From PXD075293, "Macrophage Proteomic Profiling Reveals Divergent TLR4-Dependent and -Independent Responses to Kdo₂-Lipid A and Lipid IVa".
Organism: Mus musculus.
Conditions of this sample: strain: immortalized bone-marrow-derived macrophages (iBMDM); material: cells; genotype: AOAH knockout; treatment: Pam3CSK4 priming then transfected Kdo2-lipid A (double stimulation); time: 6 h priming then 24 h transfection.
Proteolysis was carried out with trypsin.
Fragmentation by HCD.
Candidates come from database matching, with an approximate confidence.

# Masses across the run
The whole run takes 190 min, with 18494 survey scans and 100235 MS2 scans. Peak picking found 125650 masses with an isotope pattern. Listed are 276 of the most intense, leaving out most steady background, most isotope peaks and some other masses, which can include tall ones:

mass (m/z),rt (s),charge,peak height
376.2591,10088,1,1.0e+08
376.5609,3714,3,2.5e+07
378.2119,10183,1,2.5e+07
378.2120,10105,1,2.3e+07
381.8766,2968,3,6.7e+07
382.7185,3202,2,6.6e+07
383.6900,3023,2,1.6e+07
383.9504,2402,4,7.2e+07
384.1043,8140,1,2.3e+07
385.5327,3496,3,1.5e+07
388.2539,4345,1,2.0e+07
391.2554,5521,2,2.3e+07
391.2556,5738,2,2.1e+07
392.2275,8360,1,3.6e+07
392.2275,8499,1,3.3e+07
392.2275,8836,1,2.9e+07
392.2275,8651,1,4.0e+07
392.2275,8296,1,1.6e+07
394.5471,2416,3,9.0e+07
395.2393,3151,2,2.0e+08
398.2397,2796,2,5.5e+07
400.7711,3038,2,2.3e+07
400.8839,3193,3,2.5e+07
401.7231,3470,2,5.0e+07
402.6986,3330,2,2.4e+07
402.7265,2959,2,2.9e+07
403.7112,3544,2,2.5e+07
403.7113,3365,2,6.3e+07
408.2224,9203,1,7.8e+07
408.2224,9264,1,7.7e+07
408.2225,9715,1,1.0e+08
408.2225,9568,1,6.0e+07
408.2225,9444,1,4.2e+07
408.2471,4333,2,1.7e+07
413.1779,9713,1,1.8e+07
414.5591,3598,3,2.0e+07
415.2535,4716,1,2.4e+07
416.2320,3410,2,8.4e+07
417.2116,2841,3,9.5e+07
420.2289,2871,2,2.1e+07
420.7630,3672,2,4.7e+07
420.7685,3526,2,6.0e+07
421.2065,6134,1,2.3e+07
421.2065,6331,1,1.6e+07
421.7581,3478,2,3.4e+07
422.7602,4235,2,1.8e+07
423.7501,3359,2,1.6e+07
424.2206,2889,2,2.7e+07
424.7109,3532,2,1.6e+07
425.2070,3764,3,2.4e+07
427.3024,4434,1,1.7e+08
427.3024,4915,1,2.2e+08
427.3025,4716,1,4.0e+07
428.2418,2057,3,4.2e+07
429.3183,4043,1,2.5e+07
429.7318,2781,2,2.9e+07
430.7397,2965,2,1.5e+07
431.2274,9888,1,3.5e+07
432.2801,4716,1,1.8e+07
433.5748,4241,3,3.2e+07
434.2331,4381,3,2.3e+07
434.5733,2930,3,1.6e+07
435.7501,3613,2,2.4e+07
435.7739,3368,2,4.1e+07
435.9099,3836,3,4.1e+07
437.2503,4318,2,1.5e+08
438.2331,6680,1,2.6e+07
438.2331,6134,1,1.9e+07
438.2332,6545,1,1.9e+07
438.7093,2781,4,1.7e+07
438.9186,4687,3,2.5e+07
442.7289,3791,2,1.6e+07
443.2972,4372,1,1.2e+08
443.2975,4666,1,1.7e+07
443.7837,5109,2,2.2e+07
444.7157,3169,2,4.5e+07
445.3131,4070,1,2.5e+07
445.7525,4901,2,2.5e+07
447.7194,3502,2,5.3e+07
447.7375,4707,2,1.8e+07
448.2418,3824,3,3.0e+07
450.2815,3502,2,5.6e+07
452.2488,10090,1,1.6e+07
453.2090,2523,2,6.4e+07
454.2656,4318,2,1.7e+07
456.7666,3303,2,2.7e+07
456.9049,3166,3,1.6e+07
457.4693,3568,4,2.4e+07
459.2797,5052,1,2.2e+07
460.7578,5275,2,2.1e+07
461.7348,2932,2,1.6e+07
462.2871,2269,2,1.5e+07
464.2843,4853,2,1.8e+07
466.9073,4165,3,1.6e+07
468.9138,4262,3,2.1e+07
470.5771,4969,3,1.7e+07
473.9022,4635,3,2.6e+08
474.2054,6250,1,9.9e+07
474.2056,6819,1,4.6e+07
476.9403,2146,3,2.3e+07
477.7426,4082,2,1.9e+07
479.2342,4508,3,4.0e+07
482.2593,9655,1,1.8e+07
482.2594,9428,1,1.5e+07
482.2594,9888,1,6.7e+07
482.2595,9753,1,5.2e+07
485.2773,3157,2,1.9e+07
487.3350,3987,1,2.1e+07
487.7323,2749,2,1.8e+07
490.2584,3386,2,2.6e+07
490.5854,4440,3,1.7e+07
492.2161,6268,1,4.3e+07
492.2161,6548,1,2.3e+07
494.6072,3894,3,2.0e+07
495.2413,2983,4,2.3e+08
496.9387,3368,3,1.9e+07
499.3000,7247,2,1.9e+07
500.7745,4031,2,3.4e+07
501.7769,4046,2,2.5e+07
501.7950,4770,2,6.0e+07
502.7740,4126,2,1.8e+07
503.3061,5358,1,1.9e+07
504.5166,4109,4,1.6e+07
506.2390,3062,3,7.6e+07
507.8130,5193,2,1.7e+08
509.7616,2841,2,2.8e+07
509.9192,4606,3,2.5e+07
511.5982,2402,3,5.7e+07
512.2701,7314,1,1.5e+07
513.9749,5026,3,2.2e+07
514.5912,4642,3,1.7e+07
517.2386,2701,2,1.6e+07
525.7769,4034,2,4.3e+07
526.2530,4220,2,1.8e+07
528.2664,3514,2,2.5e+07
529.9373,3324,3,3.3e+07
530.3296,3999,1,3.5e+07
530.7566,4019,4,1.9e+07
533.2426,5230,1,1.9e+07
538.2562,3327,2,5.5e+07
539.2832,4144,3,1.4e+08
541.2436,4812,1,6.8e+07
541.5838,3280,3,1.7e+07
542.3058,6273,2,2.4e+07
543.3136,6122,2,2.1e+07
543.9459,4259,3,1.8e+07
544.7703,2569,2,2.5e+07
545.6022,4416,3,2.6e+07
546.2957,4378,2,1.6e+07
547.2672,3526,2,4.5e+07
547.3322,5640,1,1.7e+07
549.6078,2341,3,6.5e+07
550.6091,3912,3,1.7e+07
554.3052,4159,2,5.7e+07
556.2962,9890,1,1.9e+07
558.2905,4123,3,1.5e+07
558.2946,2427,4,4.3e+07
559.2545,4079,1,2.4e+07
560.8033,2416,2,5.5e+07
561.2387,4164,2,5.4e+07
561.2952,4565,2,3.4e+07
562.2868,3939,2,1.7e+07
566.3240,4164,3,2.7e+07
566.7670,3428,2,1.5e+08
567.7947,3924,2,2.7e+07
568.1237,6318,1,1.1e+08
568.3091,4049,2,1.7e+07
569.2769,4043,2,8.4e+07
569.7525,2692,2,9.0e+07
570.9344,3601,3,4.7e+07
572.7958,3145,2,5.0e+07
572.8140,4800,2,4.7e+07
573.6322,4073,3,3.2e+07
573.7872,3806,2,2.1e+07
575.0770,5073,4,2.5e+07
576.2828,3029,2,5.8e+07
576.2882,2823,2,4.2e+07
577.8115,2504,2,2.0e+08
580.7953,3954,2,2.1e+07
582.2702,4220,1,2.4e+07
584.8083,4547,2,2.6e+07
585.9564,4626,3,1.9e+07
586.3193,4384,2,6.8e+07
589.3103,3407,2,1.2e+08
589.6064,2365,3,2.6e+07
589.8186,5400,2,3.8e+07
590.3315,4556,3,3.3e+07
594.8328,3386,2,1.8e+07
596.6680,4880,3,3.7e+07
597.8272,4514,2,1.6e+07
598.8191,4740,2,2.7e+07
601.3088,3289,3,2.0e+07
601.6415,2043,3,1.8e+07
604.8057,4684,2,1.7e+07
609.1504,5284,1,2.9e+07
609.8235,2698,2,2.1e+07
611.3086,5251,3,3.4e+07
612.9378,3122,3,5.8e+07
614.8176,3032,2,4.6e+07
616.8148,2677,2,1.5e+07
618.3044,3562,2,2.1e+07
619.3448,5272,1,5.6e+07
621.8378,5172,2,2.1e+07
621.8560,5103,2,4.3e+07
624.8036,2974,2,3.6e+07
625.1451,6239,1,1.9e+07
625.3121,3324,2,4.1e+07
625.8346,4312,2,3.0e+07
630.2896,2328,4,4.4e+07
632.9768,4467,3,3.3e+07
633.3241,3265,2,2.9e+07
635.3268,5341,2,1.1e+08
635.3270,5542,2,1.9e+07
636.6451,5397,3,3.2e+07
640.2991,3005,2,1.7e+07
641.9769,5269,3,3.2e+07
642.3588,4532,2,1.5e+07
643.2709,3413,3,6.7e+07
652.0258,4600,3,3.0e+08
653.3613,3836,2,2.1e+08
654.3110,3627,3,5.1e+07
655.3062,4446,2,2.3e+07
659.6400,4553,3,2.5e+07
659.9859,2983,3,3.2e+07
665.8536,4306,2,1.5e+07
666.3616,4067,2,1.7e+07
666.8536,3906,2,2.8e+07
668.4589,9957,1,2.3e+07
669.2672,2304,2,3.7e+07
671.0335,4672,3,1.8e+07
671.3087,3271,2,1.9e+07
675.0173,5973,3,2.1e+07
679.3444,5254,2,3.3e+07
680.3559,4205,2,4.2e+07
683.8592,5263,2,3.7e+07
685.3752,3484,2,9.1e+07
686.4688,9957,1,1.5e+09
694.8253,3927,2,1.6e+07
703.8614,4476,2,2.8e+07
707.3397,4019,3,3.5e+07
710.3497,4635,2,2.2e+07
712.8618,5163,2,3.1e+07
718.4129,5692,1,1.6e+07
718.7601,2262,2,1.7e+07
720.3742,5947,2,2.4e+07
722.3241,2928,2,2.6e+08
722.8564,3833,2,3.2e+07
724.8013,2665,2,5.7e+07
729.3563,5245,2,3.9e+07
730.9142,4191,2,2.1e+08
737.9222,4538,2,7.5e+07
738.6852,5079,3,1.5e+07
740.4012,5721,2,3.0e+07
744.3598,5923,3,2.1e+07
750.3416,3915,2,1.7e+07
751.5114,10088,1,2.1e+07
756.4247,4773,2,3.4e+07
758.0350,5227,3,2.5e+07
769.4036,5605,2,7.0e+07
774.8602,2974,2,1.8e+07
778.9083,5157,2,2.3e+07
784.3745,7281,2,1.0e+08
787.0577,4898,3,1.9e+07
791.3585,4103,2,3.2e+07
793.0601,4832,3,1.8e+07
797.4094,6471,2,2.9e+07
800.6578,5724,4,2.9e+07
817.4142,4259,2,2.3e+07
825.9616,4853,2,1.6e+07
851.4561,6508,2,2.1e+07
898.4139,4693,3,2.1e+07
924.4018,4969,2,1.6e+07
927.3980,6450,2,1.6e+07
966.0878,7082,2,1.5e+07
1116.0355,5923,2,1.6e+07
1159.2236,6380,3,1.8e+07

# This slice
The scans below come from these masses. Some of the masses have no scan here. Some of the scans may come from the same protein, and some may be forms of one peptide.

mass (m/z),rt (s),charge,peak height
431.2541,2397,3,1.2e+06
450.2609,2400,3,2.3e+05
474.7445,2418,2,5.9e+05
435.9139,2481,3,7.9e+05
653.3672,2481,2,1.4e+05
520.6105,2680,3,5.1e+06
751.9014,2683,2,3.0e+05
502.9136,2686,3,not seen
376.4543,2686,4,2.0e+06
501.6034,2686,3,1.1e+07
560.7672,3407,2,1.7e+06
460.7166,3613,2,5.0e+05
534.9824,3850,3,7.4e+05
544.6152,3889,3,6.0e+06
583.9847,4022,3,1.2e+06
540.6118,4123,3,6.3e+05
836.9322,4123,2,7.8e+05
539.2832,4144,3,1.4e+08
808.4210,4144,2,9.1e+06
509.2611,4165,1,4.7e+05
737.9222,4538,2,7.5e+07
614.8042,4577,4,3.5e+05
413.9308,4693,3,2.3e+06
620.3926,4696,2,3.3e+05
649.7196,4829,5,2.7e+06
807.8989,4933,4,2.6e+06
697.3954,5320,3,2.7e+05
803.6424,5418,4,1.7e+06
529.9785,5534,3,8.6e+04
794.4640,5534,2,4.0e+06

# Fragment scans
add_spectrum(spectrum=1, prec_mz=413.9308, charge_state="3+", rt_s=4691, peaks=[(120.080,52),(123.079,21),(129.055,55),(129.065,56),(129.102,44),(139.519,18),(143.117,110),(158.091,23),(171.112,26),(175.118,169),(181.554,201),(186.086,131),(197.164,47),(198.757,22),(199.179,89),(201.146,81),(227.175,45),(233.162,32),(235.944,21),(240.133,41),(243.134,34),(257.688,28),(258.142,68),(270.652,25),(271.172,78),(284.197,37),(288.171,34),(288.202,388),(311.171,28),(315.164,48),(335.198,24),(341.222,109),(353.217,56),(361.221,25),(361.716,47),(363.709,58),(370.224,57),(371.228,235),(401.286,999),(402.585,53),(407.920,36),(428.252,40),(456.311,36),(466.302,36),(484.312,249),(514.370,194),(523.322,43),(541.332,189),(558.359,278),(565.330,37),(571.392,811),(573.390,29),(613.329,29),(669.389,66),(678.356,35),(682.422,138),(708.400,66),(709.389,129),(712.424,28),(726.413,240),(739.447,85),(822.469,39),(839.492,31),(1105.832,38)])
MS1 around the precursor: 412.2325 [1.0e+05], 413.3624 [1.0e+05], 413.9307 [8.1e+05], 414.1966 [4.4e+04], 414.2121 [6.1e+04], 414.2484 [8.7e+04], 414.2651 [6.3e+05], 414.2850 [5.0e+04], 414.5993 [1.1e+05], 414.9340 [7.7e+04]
Ranked matches: {"KELLGQGLLLR": "very high"}
Source protein: Eukaryotic translation initiation factor 3 subunit C (Eif3c, Q8R1B4)
Peak annotations: 143.117 = int(LG-28), 158.091 = y1-17, 171.112 = int(LG), 175.118 = y1, 186.086 = int(GQ), 199.179 = int(LL-28), 201.146 = y3^2, 227.175 = int(LL), 240.133 = b2-18, 243.134 = int(EL), 257.688 = y4^2, 258.142 = b2, 271.172 = b5^2, 284.197 = int(LLG), 288.202 = y2, 335.198 = b6^2, 353.217 = b3-18, 363.709 = b7^2, 370.224 = y7-17^2, 371.228 = b3, 401.286 = y3, 466.302 = b4-18, 484.312 = b4, 514.370 = y4, 523.322 = b5-18, 541.332 = b5, 571.392 = y5, 669.389 = b6, 682.422 = y6-17, 708.400 = b7-18, 709.389 = b7-17, 726.413 = b7, 739.447 = y7-17, 822.469 = b8-17, 839.492 = b8

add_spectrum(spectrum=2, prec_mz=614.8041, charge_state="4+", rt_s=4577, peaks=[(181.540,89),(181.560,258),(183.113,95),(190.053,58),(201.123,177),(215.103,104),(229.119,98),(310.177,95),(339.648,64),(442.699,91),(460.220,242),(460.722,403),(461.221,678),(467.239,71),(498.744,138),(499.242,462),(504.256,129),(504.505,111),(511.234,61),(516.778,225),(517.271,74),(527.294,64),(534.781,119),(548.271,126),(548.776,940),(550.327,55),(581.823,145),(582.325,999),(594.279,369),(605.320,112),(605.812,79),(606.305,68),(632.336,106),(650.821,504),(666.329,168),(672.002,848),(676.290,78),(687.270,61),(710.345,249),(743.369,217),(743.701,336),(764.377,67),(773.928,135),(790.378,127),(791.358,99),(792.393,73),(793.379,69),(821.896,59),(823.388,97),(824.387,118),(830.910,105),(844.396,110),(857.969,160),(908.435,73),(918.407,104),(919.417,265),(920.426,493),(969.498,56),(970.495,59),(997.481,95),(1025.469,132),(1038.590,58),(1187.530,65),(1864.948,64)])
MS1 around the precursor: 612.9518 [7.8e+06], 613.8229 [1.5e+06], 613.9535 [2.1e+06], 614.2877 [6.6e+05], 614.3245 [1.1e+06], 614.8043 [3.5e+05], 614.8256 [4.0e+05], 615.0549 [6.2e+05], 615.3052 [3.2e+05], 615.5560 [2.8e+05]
Ranked matches: {"EVVDPTKC(cam)NLLAEK(cam)QYGFC(cam)K": "very low", "EVVDPTKC(cam)NLLAE(cam)KQYGFC(cam)K": "very low"}
Source protein: Alpha-2-HS-glycoprotein (AHSG, P12763, Bos taurus), a common contaminant, if the peptide is right
Peak annotations under the best match: 201.123 = a2, 229.119 = b2, 310.177 = b3-18, 511.234 = y4, 594.279 = y9^2, 650.821 = y10^2, 672.002 = y16^3, 710.345 = y17^3, 743.369 = y18^3, 743.701 = y18^3 isotope, 764.377 = y12^2, 844.396 = y13^2, 908.435 = y14^2, 1025.469 = b9-18, 1187.530 = y9

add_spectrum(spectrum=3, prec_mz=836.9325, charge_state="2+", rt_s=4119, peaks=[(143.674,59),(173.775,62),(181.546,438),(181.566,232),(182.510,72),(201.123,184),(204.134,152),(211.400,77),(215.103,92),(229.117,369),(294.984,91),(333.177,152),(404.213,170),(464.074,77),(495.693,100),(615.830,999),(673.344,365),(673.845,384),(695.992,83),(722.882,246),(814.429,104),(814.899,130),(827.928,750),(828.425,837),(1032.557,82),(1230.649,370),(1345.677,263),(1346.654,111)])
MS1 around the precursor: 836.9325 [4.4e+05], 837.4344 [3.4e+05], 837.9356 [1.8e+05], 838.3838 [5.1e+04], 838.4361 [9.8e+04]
Ranked matches: {"EVVDPTKC(cam)NLLAEK(cam)": "very low", "EVVDPTKC(cam)NLLAE(cam)K": "very low"}
Source protein: Alpha-2-HS-glycoprotein (AHSG, P12763, Bos taurus), a common contaminant, if the peptide is right
Peak annotations under the best match: 201.123 = a2, 204.134 = y1, 215.103 = int(VD), 229.117 = b2, 333.177 = y2, 404.213 = y3, 615.830 = y10^2, 673.344 = y11^2, 673.845 = y11^2 isotope, 722.882 = y12^2, 827.928 = parent-18^2, 828.425 = parent-17^2, 1032.557 = y8, 1230.649 = y10, 1345.677 = y11

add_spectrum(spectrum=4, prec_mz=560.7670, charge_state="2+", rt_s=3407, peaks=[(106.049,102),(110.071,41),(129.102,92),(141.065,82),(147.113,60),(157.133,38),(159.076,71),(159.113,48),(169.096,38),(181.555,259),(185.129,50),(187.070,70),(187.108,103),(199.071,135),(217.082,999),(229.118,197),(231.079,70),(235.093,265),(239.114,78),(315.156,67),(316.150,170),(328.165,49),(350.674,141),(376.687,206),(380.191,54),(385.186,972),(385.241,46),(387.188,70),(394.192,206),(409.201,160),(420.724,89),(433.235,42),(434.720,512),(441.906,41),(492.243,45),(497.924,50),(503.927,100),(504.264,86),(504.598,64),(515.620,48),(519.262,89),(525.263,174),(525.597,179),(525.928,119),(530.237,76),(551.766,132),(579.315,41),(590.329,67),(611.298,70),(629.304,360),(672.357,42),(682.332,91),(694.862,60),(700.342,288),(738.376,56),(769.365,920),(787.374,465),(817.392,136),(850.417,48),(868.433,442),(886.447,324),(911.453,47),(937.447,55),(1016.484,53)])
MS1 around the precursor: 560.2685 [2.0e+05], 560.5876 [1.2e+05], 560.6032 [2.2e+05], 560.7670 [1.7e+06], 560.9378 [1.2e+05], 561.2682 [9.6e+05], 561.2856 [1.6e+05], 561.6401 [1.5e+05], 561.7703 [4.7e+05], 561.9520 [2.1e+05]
Ranked matches: {"HTFSGVASVES": "very high"}
Source protein: Alpha-2-HS-glycoprotein (AHSG, P12763, Bos taurus), a common contaminant
Peak annotations: 106.049 = y1, 110.071 = imm(H), 141.065 = int(AS-18), 159.076 = int(AS), 159.113 = int(SV-28), 169.096 = int(SV-18), 187.108 = int(SV), 217.082 = y2-18, 229.118 = int(VE), 235.093 = y2, 239.114 = b2, 315.156 = b6^2, 316.150 = y3-18, 350.674 = b7^2, 385.186 = b8-18^2, 387.188 = int(ASVE), 394.192 = b8^2, 434.720 = b9-18^2, 530.237 = b5, 551.766 = parent-18^2, 611.298 = b6-18, 629.304 = b6, 682.332 = b7-18, 700.342 = b7, 769.365 = b8-18, 787.374 = b8, 868.433 = b9-18, 886.447 = b9

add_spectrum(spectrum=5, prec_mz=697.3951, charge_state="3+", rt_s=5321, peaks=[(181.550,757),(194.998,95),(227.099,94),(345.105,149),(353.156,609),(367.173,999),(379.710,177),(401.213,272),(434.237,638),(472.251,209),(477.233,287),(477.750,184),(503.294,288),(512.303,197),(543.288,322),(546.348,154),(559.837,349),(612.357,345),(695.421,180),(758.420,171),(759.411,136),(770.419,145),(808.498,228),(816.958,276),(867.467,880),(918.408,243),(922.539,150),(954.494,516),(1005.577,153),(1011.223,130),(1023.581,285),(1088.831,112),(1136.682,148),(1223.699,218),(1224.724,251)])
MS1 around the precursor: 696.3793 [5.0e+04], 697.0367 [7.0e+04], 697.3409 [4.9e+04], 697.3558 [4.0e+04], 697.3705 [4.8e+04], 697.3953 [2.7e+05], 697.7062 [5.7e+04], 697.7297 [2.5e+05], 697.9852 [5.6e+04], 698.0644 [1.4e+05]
Ranked matches: {"RPLLSQLGGTLSPNLAAPER": "very high"}
Source protein: Rho guanine nucleotide exchange factor 1 (Arhgef1, Q61210)
Peak annotations: 401.213 = y3, 434.237 = y8^2, 472.251 = y4, 477.750 = y9^2, 503.294 = b10-18^2, 512.303 = b10^2, 543.288 = y5, 559.837 = b11-18^2, 612.357 = b12^2, 695.421 = b6, 770.419 = y7, 808.498 = b7, 867.467 = y8, 922.539 = b9, 954.494 = y9, 1005.577 = b10-18, 1023.581 = b10, 1136.682 = b11, 1223.699 = b12

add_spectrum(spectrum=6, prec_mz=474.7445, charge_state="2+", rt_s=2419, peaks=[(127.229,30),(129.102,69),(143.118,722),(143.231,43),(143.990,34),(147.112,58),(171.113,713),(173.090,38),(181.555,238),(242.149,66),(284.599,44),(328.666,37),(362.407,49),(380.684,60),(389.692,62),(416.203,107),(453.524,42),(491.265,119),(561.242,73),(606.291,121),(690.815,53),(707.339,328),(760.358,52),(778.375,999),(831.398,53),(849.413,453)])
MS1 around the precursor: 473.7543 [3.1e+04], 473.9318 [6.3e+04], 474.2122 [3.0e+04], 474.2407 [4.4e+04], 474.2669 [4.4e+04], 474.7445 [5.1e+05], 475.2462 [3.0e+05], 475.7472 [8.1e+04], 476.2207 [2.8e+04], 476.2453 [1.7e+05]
Ranked matches: {"VAATDC(cam)IAK": "very high"}
Source protein: Alpha-2-HS-glycoprotein (AHSG, P12763, Bos taurus), a common contaminant
Peak annotations: 129.102 = y1-18, 143.118 = a2, 147.112 = y1, 171.113 = b2, 173.090 = int(AT), 242.149 = b3, 380.684 = y7-18^2, 389.692 = y7^2, 416.203 = y8-18^2, 491.265 = y4, 606.291 = y5, 707.339 = y6, 760.358 = y7-18, 778.375 = y7, 831.398 = y8-18, 849.413 = y8

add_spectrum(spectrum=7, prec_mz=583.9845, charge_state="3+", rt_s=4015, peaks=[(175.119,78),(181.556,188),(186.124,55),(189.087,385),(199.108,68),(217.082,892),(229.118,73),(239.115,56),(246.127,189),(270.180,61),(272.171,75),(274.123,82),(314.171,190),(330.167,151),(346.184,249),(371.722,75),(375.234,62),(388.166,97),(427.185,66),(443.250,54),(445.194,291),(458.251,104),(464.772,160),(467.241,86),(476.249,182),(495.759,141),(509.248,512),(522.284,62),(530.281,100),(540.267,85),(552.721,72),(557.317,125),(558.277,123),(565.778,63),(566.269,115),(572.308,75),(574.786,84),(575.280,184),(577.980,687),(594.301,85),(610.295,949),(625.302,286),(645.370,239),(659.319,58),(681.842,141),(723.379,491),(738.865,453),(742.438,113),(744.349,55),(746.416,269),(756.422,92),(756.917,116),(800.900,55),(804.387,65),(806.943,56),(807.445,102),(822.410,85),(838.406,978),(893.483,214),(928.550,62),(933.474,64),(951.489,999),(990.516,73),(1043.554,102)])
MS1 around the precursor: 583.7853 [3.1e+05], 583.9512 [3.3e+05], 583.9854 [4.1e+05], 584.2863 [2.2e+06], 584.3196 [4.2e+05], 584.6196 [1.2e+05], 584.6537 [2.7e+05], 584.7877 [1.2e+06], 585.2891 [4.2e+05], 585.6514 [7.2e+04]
Ranked matches: {"HTLNQIDSVK(cam)VWPR": "moderate"}
Source protein: Alpha-2-HS-glycoprotein (AHSG, P12763, Bos taurus), a common contaminant, if the peptide is right
Peak annotations: 175.119 = y1, 239.115 = b2, 272.171 = y2, 371.722 = y5^2, 458.251 = y3, 464.772 = y7^2, 495.759 = b9-18^2, 522.284 = y8^2, 557.317 = y4, 577.980 = parent-18^3, 594.301 = b5, 742.438 = y5, 756.422 = y12^2, 756.917 = y12^2 isotope, 806.943 = y13^2, 807.445 = y13^2 isotope, 822.410 = b7, 928.550 = y7, 1043.554 = y8

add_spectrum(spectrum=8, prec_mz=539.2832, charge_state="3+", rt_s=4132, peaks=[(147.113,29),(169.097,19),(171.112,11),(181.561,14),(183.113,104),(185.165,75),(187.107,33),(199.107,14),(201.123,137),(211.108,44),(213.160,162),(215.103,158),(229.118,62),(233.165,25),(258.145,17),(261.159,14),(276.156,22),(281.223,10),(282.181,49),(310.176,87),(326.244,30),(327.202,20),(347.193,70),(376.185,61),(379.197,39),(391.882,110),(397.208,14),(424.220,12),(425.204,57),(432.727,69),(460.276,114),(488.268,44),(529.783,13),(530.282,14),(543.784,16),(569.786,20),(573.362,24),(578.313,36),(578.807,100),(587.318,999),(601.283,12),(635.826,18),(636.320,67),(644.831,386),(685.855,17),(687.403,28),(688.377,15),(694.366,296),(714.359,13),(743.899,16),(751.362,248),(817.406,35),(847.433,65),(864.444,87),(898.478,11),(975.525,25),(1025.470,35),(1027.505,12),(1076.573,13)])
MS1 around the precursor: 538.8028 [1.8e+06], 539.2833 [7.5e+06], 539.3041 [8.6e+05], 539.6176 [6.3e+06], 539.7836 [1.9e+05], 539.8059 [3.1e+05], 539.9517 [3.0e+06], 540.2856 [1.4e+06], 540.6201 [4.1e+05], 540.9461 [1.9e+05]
Ranked matches: {"EVVDPTKC(cam)NLLAEK": "very high"}
Source protein: Alpha-2-HS-glycoprotein (AHSG, P12763, Bos taurus), a common contaminant
Peak annotations: 147.113 = y1, 171.112 = int(PT-28), 187.107 = int(VD-28), 199.107 = int(PT), 201.123 = a2, 211.108 = b2-18, 215.103 = int(VD), 229.118 = b2, 258.145 = y2-18, 276.156 = y2, 310.176 = b3-18, 327.202 = int(PTK), 347.193 = y3, 424.220 = y7^2, 425.204 = b4-18, 460.276 = y4, 488.268 = y8^2, 529.783 = y9-18^2, 530.282 = y9-17^2, 569.786 = b10-18^2, 573.362 = y5, 578.313 = y10-18^2, 578.807 = y10-17^2, 587.318 = y10^2, 635.826 = y11-18^2, 636.320 = y11-17^2, 644.831 = y11^2, 685.855 = y12-17^2, 687.403 = y6, 694.366 = y12^2, 714.359 = int(PTKC(cam)NL), 743.899 = y13^2, 847.433 = y7, 975.525 = y8, 1025.470 = b9-18, 1076.573 = y9

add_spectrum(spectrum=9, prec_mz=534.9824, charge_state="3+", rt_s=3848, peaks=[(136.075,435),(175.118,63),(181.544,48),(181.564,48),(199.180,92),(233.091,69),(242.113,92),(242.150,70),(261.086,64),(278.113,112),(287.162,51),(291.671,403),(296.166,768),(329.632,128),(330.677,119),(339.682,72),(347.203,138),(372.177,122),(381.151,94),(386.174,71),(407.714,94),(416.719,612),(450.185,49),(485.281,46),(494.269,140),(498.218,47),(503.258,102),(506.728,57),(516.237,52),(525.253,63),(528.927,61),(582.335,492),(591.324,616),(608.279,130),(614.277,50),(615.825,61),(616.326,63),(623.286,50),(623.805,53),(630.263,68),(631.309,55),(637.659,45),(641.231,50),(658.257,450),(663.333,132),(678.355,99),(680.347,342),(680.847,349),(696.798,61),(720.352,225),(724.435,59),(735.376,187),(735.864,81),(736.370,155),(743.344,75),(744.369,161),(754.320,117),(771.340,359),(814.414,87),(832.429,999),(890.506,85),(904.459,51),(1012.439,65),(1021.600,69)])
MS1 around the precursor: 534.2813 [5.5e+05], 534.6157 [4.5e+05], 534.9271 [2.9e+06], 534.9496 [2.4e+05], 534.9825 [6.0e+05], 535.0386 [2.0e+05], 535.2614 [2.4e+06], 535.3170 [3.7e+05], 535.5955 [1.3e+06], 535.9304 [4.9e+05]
Ranked matches: {"KTPIVGQPSIPGGPVR": "low"}
Source protein: Alpha-2-HS-glycoprotein (AHSG, P12763, Bos taurus), a common contaminant, if the peptide is right
Peak annotations: 175.118 = y1, 291.671 = y6^2, 485.281 = y5, 582.335 = y6, 724.435 = b7, 890.506 = b9-18, 1021.600 = b10

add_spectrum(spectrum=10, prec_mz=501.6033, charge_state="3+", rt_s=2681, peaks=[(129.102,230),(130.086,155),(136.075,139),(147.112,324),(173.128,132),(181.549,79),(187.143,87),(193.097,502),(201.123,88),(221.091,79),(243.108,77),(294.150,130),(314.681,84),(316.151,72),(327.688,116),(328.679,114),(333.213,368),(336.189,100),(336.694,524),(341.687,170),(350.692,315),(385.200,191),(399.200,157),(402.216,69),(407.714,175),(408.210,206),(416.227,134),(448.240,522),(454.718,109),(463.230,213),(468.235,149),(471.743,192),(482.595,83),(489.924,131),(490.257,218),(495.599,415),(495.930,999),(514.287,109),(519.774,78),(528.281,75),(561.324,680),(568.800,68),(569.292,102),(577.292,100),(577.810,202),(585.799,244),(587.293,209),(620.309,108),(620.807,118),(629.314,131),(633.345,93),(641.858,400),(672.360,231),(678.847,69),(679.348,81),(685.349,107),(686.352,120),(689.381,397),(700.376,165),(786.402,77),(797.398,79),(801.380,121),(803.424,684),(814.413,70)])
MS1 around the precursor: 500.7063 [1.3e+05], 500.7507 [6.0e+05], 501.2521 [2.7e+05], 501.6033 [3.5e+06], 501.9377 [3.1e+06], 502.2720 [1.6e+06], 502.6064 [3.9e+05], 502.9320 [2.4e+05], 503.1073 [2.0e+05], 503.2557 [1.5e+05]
Ranked matches: {"GYKHTLNQIDSVK": "very high"}
Source protein: Alpha-2-HS-glycoprotein (AHSG, P12763, Bos taurus), a common contaminant
Peak annotations: 129.102 = y1-18, 130.086 = y1-17, 136.075 = imm(Y), 147.112 = y1, 193.097 = a2, 221.091 = b2, 243.108 = int(NQ), 294.150 = b5^2, 316.151 = int(IDS), 333.213 = y3, 336.189 = y6-18^2, 341.687 = b6-18^2, 350.692 = b6^2, 399.200 = b7-17^2, 402.216 = y7^2, 407.714 = b7^2, 448.240 = y4, 463.230 = b8-17^2, 468.235 = b4-18, 471.743 = b8^2, 482.595 = y12^3, 495.599 = parent-18^3, 495.930 = parent-17^3, 519.774 = b9-17^2, 528.281 = b9^2, 561.324 = y5, 568.800 = y10-18^2, 577.810 = y10^2, 585.799 = b10^2, 587.293 = b5, 620.309 = b11-18^2, 620.807 = b11-18^2 isotope, 629.314 = b11^2, 633.345 = y11-17^2, 641.858 = y11^2, 672.360 = y6-17, 678.847 = b12^2, 679.348 = b12^2 isotope, 689.381 = y6, 700.376 = b6, 786.402 = y7-17, 797.398 = b7-17, 803.424 = y7, 814.413 = b7

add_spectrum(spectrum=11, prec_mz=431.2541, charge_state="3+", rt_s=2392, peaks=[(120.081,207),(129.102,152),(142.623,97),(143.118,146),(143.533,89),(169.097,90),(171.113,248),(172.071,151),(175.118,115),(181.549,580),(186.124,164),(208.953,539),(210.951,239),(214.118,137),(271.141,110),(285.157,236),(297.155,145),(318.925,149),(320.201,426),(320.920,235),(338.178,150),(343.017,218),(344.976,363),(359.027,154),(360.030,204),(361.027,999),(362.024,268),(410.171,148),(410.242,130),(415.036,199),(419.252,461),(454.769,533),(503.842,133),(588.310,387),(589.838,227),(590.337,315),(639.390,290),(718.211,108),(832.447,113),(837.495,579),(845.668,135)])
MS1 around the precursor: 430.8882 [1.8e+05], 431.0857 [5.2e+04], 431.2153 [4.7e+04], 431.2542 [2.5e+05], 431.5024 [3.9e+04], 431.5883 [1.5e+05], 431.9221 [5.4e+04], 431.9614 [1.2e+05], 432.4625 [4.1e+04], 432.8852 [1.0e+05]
Ranked matches: {"LGNVAPTPAKPAR": "very high"}
Source protein: Treacle protein (Tcof1, O08784)
Peak annotations: 143.118 = a2, 171.113 = b2, 175.118 = y1, 271.141 = int(GNV), 285.157 = b3, 320.201 = y6^2, 410.242 = y8-18^2, 419.252 = y8^2, 454.769 = y9^2, 589.838 = y12^2, 590.337 = y12^2 isotope, 639.390 = y6, 837.495 = y8

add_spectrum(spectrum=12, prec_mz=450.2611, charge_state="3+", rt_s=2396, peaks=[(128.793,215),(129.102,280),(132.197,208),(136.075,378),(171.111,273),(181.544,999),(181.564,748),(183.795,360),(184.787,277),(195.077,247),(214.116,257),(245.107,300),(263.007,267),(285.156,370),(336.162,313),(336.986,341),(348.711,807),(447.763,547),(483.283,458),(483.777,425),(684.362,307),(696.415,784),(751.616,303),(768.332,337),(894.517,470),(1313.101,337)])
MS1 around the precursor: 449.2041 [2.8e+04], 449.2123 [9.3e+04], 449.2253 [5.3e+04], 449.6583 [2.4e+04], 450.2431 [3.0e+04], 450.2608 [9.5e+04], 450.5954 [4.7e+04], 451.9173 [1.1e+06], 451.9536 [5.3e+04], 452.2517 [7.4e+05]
Ranked matches: {"LGNVAPTPAK(cam)PAR": "very low"}
Source protein: Treacle protein (Tcof1, O08784), if the peptide is right
Peak annotations: 171.111 = b2, 285.156 = b3, 348.711 = y6^2, 447.763 = y8^2, 483.283 = y9^2, 696.415 = y6, 894.517 = y8

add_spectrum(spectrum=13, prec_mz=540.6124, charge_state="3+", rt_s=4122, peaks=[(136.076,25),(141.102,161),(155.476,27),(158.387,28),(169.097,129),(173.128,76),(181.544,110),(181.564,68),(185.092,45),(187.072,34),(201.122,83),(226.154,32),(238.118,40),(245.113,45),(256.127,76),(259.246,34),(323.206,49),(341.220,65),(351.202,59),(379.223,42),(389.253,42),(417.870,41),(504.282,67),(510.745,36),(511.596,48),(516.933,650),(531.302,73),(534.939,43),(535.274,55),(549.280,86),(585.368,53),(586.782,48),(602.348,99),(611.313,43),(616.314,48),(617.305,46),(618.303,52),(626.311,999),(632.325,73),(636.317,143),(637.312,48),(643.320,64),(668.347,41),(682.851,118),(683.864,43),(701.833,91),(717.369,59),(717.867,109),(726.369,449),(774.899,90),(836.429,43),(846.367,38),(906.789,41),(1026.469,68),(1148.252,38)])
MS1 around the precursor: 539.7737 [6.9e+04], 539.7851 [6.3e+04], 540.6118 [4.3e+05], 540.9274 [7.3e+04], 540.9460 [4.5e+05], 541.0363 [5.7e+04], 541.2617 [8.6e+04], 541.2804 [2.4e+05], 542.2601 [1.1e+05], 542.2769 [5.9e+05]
Ranked matches: {"APSIPKENFSC(cam)LTR": "very high"}
Source protein: Malate dehydrogenase, cytoplasmic (Mdh1, P14152)
Peak annotations: 141.102 = a2, 169.097 = b2, 173.128 = int(SI-28), 185.092 = int(PS), 201.122 = int(SI), 226.154 = int(PK), 238.118 = b3-18, 256.127 = b3, 351.202 = b4-18, 389.253 = y3, 516.933 = y13^3, 534.939 = parent-17^3, 535.274 = parent-17^3 isotope, 549.280 = y4, 617.305 = y10-18^2, 618.303 = y5-18, 626.311 = y10^2, 636.317 = y5, 682.851 = y11^2, 717.369 = y12-18^2, 717.867 = y12-17^2, 726.369 = y12^2, 774.899 = y13^2, 1026.469 = y8

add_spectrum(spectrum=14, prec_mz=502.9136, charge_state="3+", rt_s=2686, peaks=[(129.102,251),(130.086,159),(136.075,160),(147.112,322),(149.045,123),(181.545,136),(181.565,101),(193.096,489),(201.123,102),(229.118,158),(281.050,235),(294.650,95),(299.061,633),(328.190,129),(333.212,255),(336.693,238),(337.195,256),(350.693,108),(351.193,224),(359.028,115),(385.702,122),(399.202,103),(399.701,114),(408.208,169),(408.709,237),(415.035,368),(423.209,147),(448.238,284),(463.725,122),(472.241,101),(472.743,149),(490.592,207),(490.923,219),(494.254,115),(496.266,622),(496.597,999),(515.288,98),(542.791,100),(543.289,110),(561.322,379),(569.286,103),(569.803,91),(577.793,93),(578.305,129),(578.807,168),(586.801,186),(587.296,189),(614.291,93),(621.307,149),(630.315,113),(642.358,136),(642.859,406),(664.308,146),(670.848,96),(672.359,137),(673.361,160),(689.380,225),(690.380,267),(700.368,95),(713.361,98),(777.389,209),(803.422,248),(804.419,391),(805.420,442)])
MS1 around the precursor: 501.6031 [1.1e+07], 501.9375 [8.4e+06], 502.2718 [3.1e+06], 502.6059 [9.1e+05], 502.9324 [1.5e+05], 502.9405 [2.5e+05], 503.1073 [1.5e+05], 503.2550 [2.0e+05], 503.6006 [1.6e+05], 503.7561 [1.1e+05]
Ranked matches: no peptide assigned
Some peaks fit a peptide that may have been co-isolated: GYKHTLNQIDSVK [z=3] - 147.112 = y1, 333.212 = y3, 448.238 = y4, 561.322 = y5, 587.296 = b5, 689.380 = y6, 803.422 = y7

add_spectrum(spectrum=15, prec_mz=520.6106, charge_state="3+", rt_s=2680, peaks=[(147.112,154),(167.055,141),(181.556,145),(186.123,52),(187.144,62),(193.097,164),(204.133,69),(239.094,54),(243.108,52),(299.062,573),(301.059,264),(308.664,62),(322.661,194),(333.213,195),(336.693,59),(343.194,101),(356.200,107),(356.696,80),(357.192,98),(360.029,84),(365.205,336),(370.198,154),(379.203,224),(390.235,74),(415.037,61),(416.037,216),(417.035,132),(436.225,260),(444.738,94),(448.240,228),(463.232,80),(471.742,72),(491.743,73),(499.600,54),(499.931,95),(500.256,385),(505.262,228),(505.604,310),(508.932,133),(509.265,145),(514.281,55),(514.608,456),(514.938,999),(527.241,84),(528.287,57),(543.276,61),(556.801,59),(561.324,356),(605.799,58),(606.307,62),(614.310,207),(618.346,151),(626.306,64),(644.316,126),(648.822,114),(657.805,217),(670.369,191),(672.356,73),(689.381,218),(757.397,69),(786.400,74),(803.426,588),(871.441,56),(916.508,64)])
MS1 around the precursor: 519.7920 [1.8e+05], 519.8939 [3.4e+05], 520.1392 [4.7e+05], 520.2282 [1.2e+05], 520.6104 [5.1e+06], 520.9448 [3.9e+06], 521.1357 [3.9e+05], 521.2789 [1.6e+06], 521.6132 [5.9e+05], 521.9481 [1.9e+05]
Ranked matches: {"GYK(cam)HTLNQIDSVK": "very low", "GYKH(cam)TLNQIDSVK": "very low"}
Source protein: Alpha-2-HS-glycoprotein (AHSG, P12763, Bos taurus), a common contaminant, if the peptide is right
Peak annotations under the best match: 147.112 = y1, 193.097 = a2, 243.108 = int(NQ), 322.661 = b5^2, 333.213 = y3, 370.198 = b6-18^2, 379.203 = b6^2, 436.225 = b7^2, 448.240 = y4, 491.743 = b8-17^2, 500.256 = b8^2, 514.608 = parent-18^3, 514.938 = parent-17^3, 556.801 = b9^2, 561.324 = y5, 605.799 = b10-17^2, 614.310 = b10^2, 626.306 = b5-18, 644.316 = b5, 648.822 = b11-18^2, 670.369 = y11^2, 672.356 = y6-17, 689.381 = y6, 757.397 = b6, 786.400 = y7-17, 803.426 = y7, 871.441 = b7, 916.508 = y8

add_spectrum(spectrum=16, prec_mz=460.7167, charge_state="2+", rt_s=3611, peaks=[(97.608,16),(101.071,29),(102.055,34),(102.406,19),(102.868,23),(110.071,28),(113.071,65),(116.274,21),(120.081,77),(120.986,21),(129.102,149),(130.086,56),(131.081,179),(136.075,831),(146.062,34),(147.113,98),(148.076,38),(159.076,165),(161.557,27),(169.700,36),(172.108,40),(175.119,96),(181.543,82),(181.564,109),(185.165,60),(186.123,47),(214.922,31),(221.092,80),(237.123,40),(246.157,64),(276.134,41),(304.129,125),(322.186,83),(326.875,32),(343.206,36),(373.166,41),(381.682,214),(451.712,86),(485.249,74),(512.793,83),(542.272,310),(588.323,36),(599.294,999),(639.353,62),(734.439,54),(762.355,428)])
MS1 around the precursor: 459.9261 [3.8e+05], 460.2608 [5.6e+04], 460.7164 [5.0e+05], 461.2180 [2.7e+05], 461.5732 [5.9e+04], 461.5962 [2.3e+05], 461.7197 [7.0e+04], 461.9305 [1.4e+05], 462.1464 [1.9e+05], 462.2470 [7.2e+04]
Ranked matches: {"GTYGGYFR": "very high"}
Source protein: Eukaryotic translation initiation factor 3 subunit C (Eif3c, Q8R1B4)
Peak annotations: 120.081 = imm(F), 131.081 = a2, 136.075 = imm(Y), 159.076 = b2, 175.119 = y1, 221.092 = int(YG), 304.129 = b3-18, 322.186 = y2, 373.166 = y6-17^2, 381.682 = y6^2, 451.712 = parent-18^2, 485.249 = y3, 542.272 = y4, 599.294 = y5, 762.355 = y6

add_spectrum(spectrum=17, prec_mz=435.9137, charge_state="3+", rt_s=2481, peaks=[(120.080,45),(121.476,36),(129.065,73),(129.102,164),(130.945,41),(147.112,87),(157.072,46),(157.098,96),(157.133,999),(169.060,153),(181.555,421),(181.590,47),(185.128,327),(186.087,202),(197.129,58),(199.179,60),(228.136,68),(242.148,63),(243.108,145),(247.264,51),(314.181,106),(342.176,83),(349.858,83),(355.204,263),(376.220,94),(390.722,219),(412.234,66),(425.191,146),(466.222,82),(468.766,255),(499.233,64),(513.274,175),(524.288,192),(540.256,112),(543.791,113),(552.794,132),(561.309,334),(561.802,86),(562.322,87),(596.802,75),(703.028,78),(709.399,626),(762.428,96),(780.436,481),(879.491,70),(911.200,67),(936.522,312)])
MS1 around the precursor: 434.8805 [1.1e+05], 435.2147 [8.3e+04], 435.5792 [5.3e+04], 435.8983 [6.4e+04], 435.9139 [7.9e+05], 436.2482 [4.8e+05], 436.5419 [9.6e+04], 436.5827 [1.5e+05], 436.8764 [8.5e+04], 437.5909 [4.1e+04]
Ranked matches: {"ALGQGVAPVHTQK": "very high"}
Source protein: Treacle protein (Tcof1, O08784)
Peak annotations: 129.102 = y1-18, 147.112 = y1, 157.098 = int(GV), 157.133 = a2, 185.128 = b2, 186.087 = int(GQ), 197.129 = int(PV), 228.136 = int(GVA), 242.148 = b3, 243.108 = int(GQG), 342.176 = int(GQGV), 355.204 = y6^2, 376.220 = y3, 390.722 = y7^2, 412.234 = y12^3, 468.766 = y9^2, 513.274 = y4, 524.288 = y10-17^2, 552.794 = y11-17^2, 561.309 = y11^2, 709.399 = y6, 762.428 = y7-18, 780.436 = y7, 879.491 = y8, 936.522 = y9

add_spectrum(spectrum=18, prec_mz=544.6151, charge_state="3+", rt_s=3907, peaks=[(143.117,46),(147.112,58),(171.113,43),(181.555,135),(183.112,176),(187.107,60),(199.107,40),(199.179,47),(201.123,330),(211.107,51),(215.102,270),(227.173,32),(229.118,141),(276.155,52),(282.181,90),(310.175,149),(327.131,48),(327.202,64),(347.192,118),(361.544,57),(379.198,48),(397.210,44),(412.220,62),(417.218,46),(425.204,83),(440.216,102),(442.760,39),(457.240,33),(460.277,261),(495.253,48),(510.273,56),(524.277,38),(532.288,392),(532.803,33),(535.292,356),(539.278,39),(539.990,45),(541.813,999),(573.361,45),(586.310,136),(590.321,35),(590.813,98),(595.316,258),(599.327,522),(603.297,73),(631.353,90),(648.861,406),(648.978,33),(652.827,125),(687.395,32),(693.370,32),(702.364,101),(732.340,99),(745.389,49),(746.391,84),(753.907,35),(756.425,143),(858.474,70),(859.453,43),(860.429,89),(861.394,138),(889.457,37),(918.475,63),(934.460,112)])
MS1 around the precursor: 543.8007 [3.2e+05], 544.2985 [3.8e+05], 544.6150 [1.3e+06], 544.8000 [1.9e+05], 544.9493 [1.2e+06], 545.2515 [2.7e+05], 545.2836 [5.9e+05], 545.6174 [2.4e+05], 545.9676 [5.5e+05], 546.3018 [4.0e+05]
Compared with scan 8, this peptide measures about 16.00 Da heavier. The peaks in common include scan 8's b2, y1, y2, y3, y4, y5 and y6. Shifted by that mass, divided by the ion's charge: that scan's y10^2 to 595.316, y11^2 to 652.827, y12^2 to 702.364.
Ranked matches: {"EVVDP(ox)TKC(cam)NLLAEK": "moderate"}
Source protein: Alpha-2-HS-glycoprotein (AHSG, P12763, Bos taurus), a common contaminant, if the peptide is right
Peak annotations: 147.112 = y1, 201.123 = a2, 211.107 = b2-18, 229.118 = b2, 276.155 = y2, 310.175 = b3-18, 347.192 = y3, 425.204 = b4-18, 460.277 = y4, 573.361 = y5, 586.310 = y10-18^2, 595.316 = y10^2, 652.827 = y11^2, 687.395 = y6, 702.364 = y12^2

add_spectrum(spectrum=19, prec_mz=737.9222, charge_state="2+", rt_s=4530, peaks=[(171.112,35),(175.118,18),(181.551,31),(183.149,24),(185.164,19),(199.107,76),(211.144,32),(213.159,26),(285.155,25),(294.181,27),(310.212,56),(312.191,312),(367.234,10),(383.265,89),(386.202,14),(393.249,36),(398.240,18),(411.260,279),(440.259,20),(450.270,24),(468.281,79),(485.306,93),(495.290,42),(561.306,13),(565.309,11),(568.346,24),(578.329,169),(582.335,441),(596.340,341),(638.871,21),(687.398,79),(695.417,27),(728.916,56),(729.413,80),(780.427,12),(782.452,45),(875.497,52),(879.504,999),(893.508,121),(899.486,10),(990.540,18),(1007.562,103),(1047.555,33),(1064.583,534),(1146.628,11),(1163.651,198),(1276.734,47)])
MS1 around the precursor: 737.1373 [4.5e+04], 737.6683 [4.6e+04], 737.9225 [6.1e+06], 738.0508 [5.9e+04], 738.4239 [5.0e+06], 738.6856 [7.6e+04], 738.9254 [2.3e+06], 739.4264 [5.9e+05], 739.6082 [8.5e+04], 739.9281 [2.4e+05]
Ranked matches: {"TPIVGQPSIPGGPVR": "very high"}
Source protein: Alpha-2-HS-glycoprotein (AHSG, P12763, Bos taurus), a common contaminant
Peak annotations: 171.112 = a2, 175.118 = y1, 183.149 = int(PI-28), 185.164 = int(IV-28), 199.107 = b2, 211.144 = int(PI), 213.159 = int(IV), 285.155 = int(VGQ), 294.181 = b3-18, 310.212 = int(PIV), 312.191 = b3, 367.234 = int(PIVG), 383.265 = a4, 393.249 = b4-18, 398.240 = int(IVGQ), 411.260 = b4, 440.259 = y9^2, 450.270 = b5-18, 468.281 = b5, 495.290 = int(PIVGQ), 565.309 = y6-17, 568.346 = a6, 578.329 = b6-18, 582.335 = y6, 596.340 = b6, 638.871 = y13^2, 687.398 = y14^2, 695.417 = y7, 728.916 = parent-18^2, 729.413 = parent-17^2, 780.427 = b8, 782.452 = y8, 875.497 = b9-18, 879.504 = y9, 893.508 = b9, 990.540 = y10-17, 1007.562 = y10, 1047.555 = y11-17, 1064.583 = y11, 1146.628 = y12-17, 1163.651 = y12, 1276.734 = y13

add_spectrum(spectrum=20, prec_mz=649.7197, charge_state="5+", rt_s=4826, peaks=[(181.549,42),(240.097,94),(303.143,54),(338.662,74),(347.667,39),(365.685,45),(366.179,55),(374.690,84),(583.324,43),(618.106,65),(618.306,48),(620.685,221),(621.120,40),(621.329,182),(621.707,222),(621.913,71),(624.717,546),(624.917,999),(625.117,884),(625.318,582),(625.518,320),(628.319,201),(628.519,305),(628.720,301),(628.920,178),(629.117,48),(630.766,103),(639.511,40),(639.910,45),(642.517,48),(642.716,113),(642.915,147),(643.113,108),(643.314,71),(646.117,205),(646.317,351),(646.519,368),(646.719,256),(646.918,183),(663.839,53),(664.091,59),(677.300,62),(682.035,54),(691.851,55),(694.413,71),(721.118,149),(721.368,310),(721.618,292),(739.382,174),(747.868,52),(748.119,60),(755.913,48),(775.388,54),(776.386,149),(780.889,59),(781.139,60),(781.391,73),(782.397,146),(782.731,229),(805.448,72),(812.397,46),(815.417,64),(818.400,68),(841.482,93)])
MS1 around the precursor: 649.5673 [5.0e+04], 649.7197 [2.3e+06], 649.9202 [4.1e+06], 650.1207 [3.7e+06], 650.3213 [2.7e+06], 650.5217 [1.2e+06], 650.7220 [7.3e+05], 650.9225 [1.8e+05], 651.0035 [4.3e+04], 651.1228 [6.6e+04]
Ranked matches: {"QQTQHAVEGDC(cam)DIH(ox)VLKQDGQFSVLFTK": "very low"}
Source protein: Alpha-2-HS-glycoprotein (AHSG, P12763, Bos taurus), a common contaminant, if the peptide is right
Peak annotations: 240.097 = b2-17, 303.143 = b5-18^2, 338.662 = b6-18^2, 347.667 = b6^2, 646.117 = parent-18^5, 646.317 = parent-17^5, 646.519 = parent-17^5 isotope, 646.719 = parent-17^5 2nd isotope, 646.918 = parent-17^5 3rd isotope, 677.300 = b6-17, 694.413 = y6, 755.913 = y13^2, 775.388 = b7-18, 805.448 = y14^2, 841.482 = y7

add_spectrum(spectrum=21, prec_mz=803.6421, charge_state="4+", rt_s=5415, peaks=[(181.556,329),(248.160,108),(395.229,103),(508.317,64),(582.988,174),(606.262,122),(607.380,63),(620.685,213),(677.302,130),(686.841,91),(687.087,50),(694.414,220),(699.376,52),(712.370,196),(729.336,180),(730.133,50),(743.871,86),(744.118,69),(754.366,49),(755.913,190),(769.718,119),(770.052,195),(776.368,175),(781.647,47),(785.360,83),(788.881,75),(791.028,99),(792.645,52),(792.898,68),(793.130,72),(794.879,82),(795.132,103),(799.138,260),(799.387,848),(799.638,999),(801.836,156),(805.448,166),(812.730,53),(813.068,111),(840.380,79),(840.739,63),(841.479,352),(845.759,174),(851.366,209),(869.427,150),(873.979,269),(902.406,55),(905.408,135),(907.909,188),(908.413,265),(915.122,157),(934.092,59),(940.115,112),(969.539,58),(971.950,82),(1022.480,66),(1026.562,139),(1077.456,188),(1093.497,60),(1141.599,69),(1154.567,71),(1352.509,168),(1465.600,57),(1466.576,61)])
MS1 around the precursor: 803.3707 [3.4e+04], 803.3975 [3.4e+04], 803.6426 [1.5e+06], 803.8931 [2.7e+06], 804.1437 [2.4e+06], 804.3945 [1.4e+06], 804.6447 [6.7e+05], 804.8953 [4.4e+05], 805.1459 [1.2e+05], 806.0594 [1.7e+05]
Ranked matches: {"(pyro)-QQTQHAVEGDC(cam)DIHVLKQDGQFSVLFTK": "very high"}
Source protein: Alpha-2-HS-glycoprotein (AHSG, P12763, Bos taurus), a common contaminant
Peak annotations: 248.160 = y2, 395.229 = y3, 508.317 = y4, 582.988 = y15^3, 606.262 = b5, 607.380 = y5, 620.685 = y16^3, 677.302 = b6, 694.414 = y6, 699.376 = y12^2, 712.370 = y18^3, 729.336 = b19^3, 743.871 = y26^4, 744.118 = y26^4 isotope, 755.913 = y13^2, 769.718 = y20^3, 770.052 = y20^3 isotope, 776.368 = b7, 791.028 = b21^3, 799.138 = parent-18^4, 799.387 = parent-17^4, 799.638 = parent-17^4 isotope, 801.836 = b14^2, 805.448 = y14^2, 812.730 = y21^3, 813.068 = y21^3 isotope, 841.479 = y7, 845.759 = y22^3, 851.366 = b15^2, 869.427 = y23^3, 873.979 = y15^2, 905.408 = b8, 907.909 = b16^2, 908.413 = b16^2 isotope, 915.122 = y24^3, 969.539 = y8, 971.950 = b17^2, 1022.480 = b27^3, 1026.562 = y9, 1077.456 = b10, 1093.497 = b19^2, 1141.599 = y10, 1352.509 = b12, 1465.600 = b13

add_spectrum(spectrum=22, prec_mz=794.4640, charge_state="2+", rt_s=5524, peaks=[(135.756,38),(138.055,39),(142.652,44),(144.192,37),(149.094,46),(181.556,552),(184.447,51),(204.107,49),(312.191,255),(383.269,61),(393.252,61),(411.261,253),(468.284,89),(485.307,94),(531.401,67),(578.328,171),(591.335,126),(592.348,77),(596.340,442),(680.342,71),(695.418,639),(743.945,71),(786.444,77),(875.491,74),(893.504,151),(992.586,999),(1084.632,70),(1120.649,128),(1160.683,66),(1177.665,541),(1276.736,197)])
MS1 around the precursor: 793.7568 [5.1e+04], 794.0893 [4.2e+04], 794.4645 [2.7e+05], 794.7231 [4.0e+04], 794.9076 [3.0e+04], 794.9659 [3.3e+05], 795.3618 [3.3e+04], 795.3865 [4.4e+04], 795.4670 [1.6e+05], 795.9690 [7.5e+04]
Relative to scan 19, the neutral mass is about 113.08 Da heavier. Shared peaks include scan 19's b3, b4, b5, b6 and b9. Shifted by that mass: that scan's y6 to 695.418 (y7 here), y9 to 992.586 (y10 here), y10 to 1120.649 (y11 here), y11 to 1177.665 (y12 here), y12 to 1276.736 (y13 here).
Ranked matches: {"TPIVGQPSIPGGPVRL": "high"}
Source protein: Alpha-2-HS-glycoprotein (AHSG, P12763, Bos taurus), a common contaminant
Peak annotations: 312.191 = b3, 393.252 = b4-18, 411.261 = b4, 468.284 = b5, 578.328 = b6-18, 592.348 = int(PIVGQP), 596.340 = b6, 695.418 = y7, 743.945 = y15^2, 875.491 = b9-18, 893.504 = b9, 992.586 = y10, 1120.649 = y11, 1177.665 = y12, 1276.736 = y13

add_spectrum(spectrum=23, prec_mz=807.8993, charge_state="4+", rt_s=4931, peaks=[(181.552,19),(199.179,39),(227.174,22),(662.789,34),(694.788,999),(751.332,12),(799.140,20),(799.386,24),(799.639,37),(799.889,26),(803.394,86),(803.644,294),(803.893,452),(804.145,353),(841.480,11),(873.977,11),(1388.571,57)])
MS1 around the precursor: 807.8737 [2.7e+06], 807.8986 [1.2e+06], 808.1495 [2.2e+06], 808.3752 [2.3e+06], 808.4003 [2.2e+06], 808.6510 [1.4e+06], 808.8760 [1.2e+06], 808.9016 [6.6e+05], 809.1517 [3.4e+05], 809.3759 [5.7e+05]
Ranked matches: {"QQTQHAVEGDC(cam)DIHVLKQDGQFSVLFTK": "low"}
Source protein: Alpha-2-HS-glycoprotein (AHSG, P12763, Bos taurus), a common contaminant, if the peptide is right
Peak annotations: 803.394 = parent-18^4, 803.644 = parent-17^4, 803.893 = parent-17^4 isotope, 804.145 = parent-17^4 2nd isotope, 841.480 = y7, 873.977 = y15^2

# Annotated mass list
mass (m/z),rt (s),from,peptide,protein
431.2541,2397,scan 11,LGNVAPTPAKPAR,Tcof1
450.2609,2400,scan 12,LGNVAPTPAK(cam)PAR (only a guess),"Tcof1, if the peptide is right"
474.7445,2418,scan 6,VAATDC(cam)IAK,"AHSG of Bos taurus, a contaminant"
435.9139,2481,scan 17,ALGQGVAPVHTQK,Tcof1
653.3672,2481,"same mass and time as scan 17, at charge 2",ALGQGVAPVHTQK,Tcof1
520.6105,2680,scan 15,GYK(cam)HTLNQIDSVK (only a guess),"AHSG of Bos taurus, a contaminant, if the peptide is right"
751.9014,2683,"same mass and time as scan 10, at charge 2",GYKHTLNQIDSVK,"AHSG of Bos taurus, a contaminant"
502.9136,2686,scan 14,no label,-
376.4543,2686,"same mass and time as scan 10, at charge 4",GYKHTLNQIDSVK,"AHSG of Bos taurus, a contaminant"
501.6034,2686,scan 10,GYKHTLNQIDSVK,"AHSG of Bos taurus, a contaminant"
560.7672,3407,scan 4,HTFSGVASVES,"AHSG of Bos taurus, a contaminant"
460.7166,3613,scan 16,GTYGGYFR,Eif3c
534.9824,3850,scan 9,KTPIVGQPSIPGGPVR (uncertain),"AHSG of Bos taurus, a contaminant, if the peptide is right"
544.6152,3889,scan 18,EVVDP(ox)TKC(cam)NLLAEK (uncertain),"AHSG of Bos taurus, a contaminant, if the peptide is right"
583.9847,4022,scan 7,HTLNQIDSVK(cam)VWPR (uncertain),"AHSG of Bos taurus, a contaminant, if the peptide is right"
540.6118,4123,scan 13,APSIPKENFSC(cam)LTR,Mdh1
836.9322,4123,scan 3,EVVDPTKC(cam)NLLAEK(cam) (only a guess),"AHSG of Bos taurus, a contaminant, if the peptide is right"
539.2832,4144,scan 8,EVVDPTKC(cam)NLLAEK,"AHSG of Bos taurus, a contaminant"
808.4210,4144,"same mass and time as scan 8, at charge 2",EVVDPTKC(cam)NLLAEK,"AHSG of Bos taurus, a contaminant"
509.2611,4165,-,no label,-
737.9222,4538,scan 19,TPIVGQPSIPGGPVR,"AHSG of Bos taurus, a contaminant"
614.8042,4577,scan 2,EVVDPTKC(cam)NLLAEK(cam)QYGFC(cam)K (only a guess),"AHSG of Bos taurus, a contaminant, if the peptide is right"
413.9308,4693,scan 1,KELLGQGLLLR,Eif3c
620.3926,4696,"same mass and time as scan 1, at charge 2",KELLGQGLLLR,Eif3c
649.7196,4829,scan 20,QQTQHAVEGDC(cam)DIH(ox)VLKQDGQFSVLFTK (only a guess),"AHSG of Bos taurus, a contaminant, if the peptide is right"
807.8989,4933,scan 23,QQTQHAVEGDC(cam)DIHVLKQDGQFSVLFTK (uncertain),"AHSG of Bos taurus, a contaminant, if the peptide is right"
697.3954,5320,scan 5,RPLLSQLGGTLSPNLAAPER,Arhgef1
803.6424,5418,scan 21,(pyro)-QQTQHAVEGDC(cam)DIHVLKQDGQFSVLFTK,"AHSG of Bos taurus, a contaminant"
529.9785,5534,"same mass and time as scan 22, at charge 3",TPIVGQPSIPGGPVRL,"AHSG of Bos taurus, a contaminant"
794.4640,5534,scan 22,TPIVGQPSIPGGPVRL,"AHSG of Bos taurus, a contaminant"

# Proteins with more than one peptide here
- Scans 1 and 16: 2 peptides of Eukaryotic translation initiation factor 3 subunit C (Eif3c, Q8R1B4). These scans cover residues 641-651 and 877-884 of its 911 residues.
- Scans 4, 6, 8, 10, 19, 21 and 22: 7 peptides of Alpha-2-HS-glycoprotein (AHSG, P12763, Bos taurus), a common contaminant. These scans cover residues 55-67, 104-131, 203-225, 313-323 and 334-349 of its 359 residues. Scans 2, 3, 7, 9, 15, 18, 20 and 23 may belong here too.
- Scans 11 and 17: 2 peptides of Treacle protein (Tcof1, O08784). These scans cover residues 242-254 and 637-649 of its 1320 residues. Scan 12 may belong here too.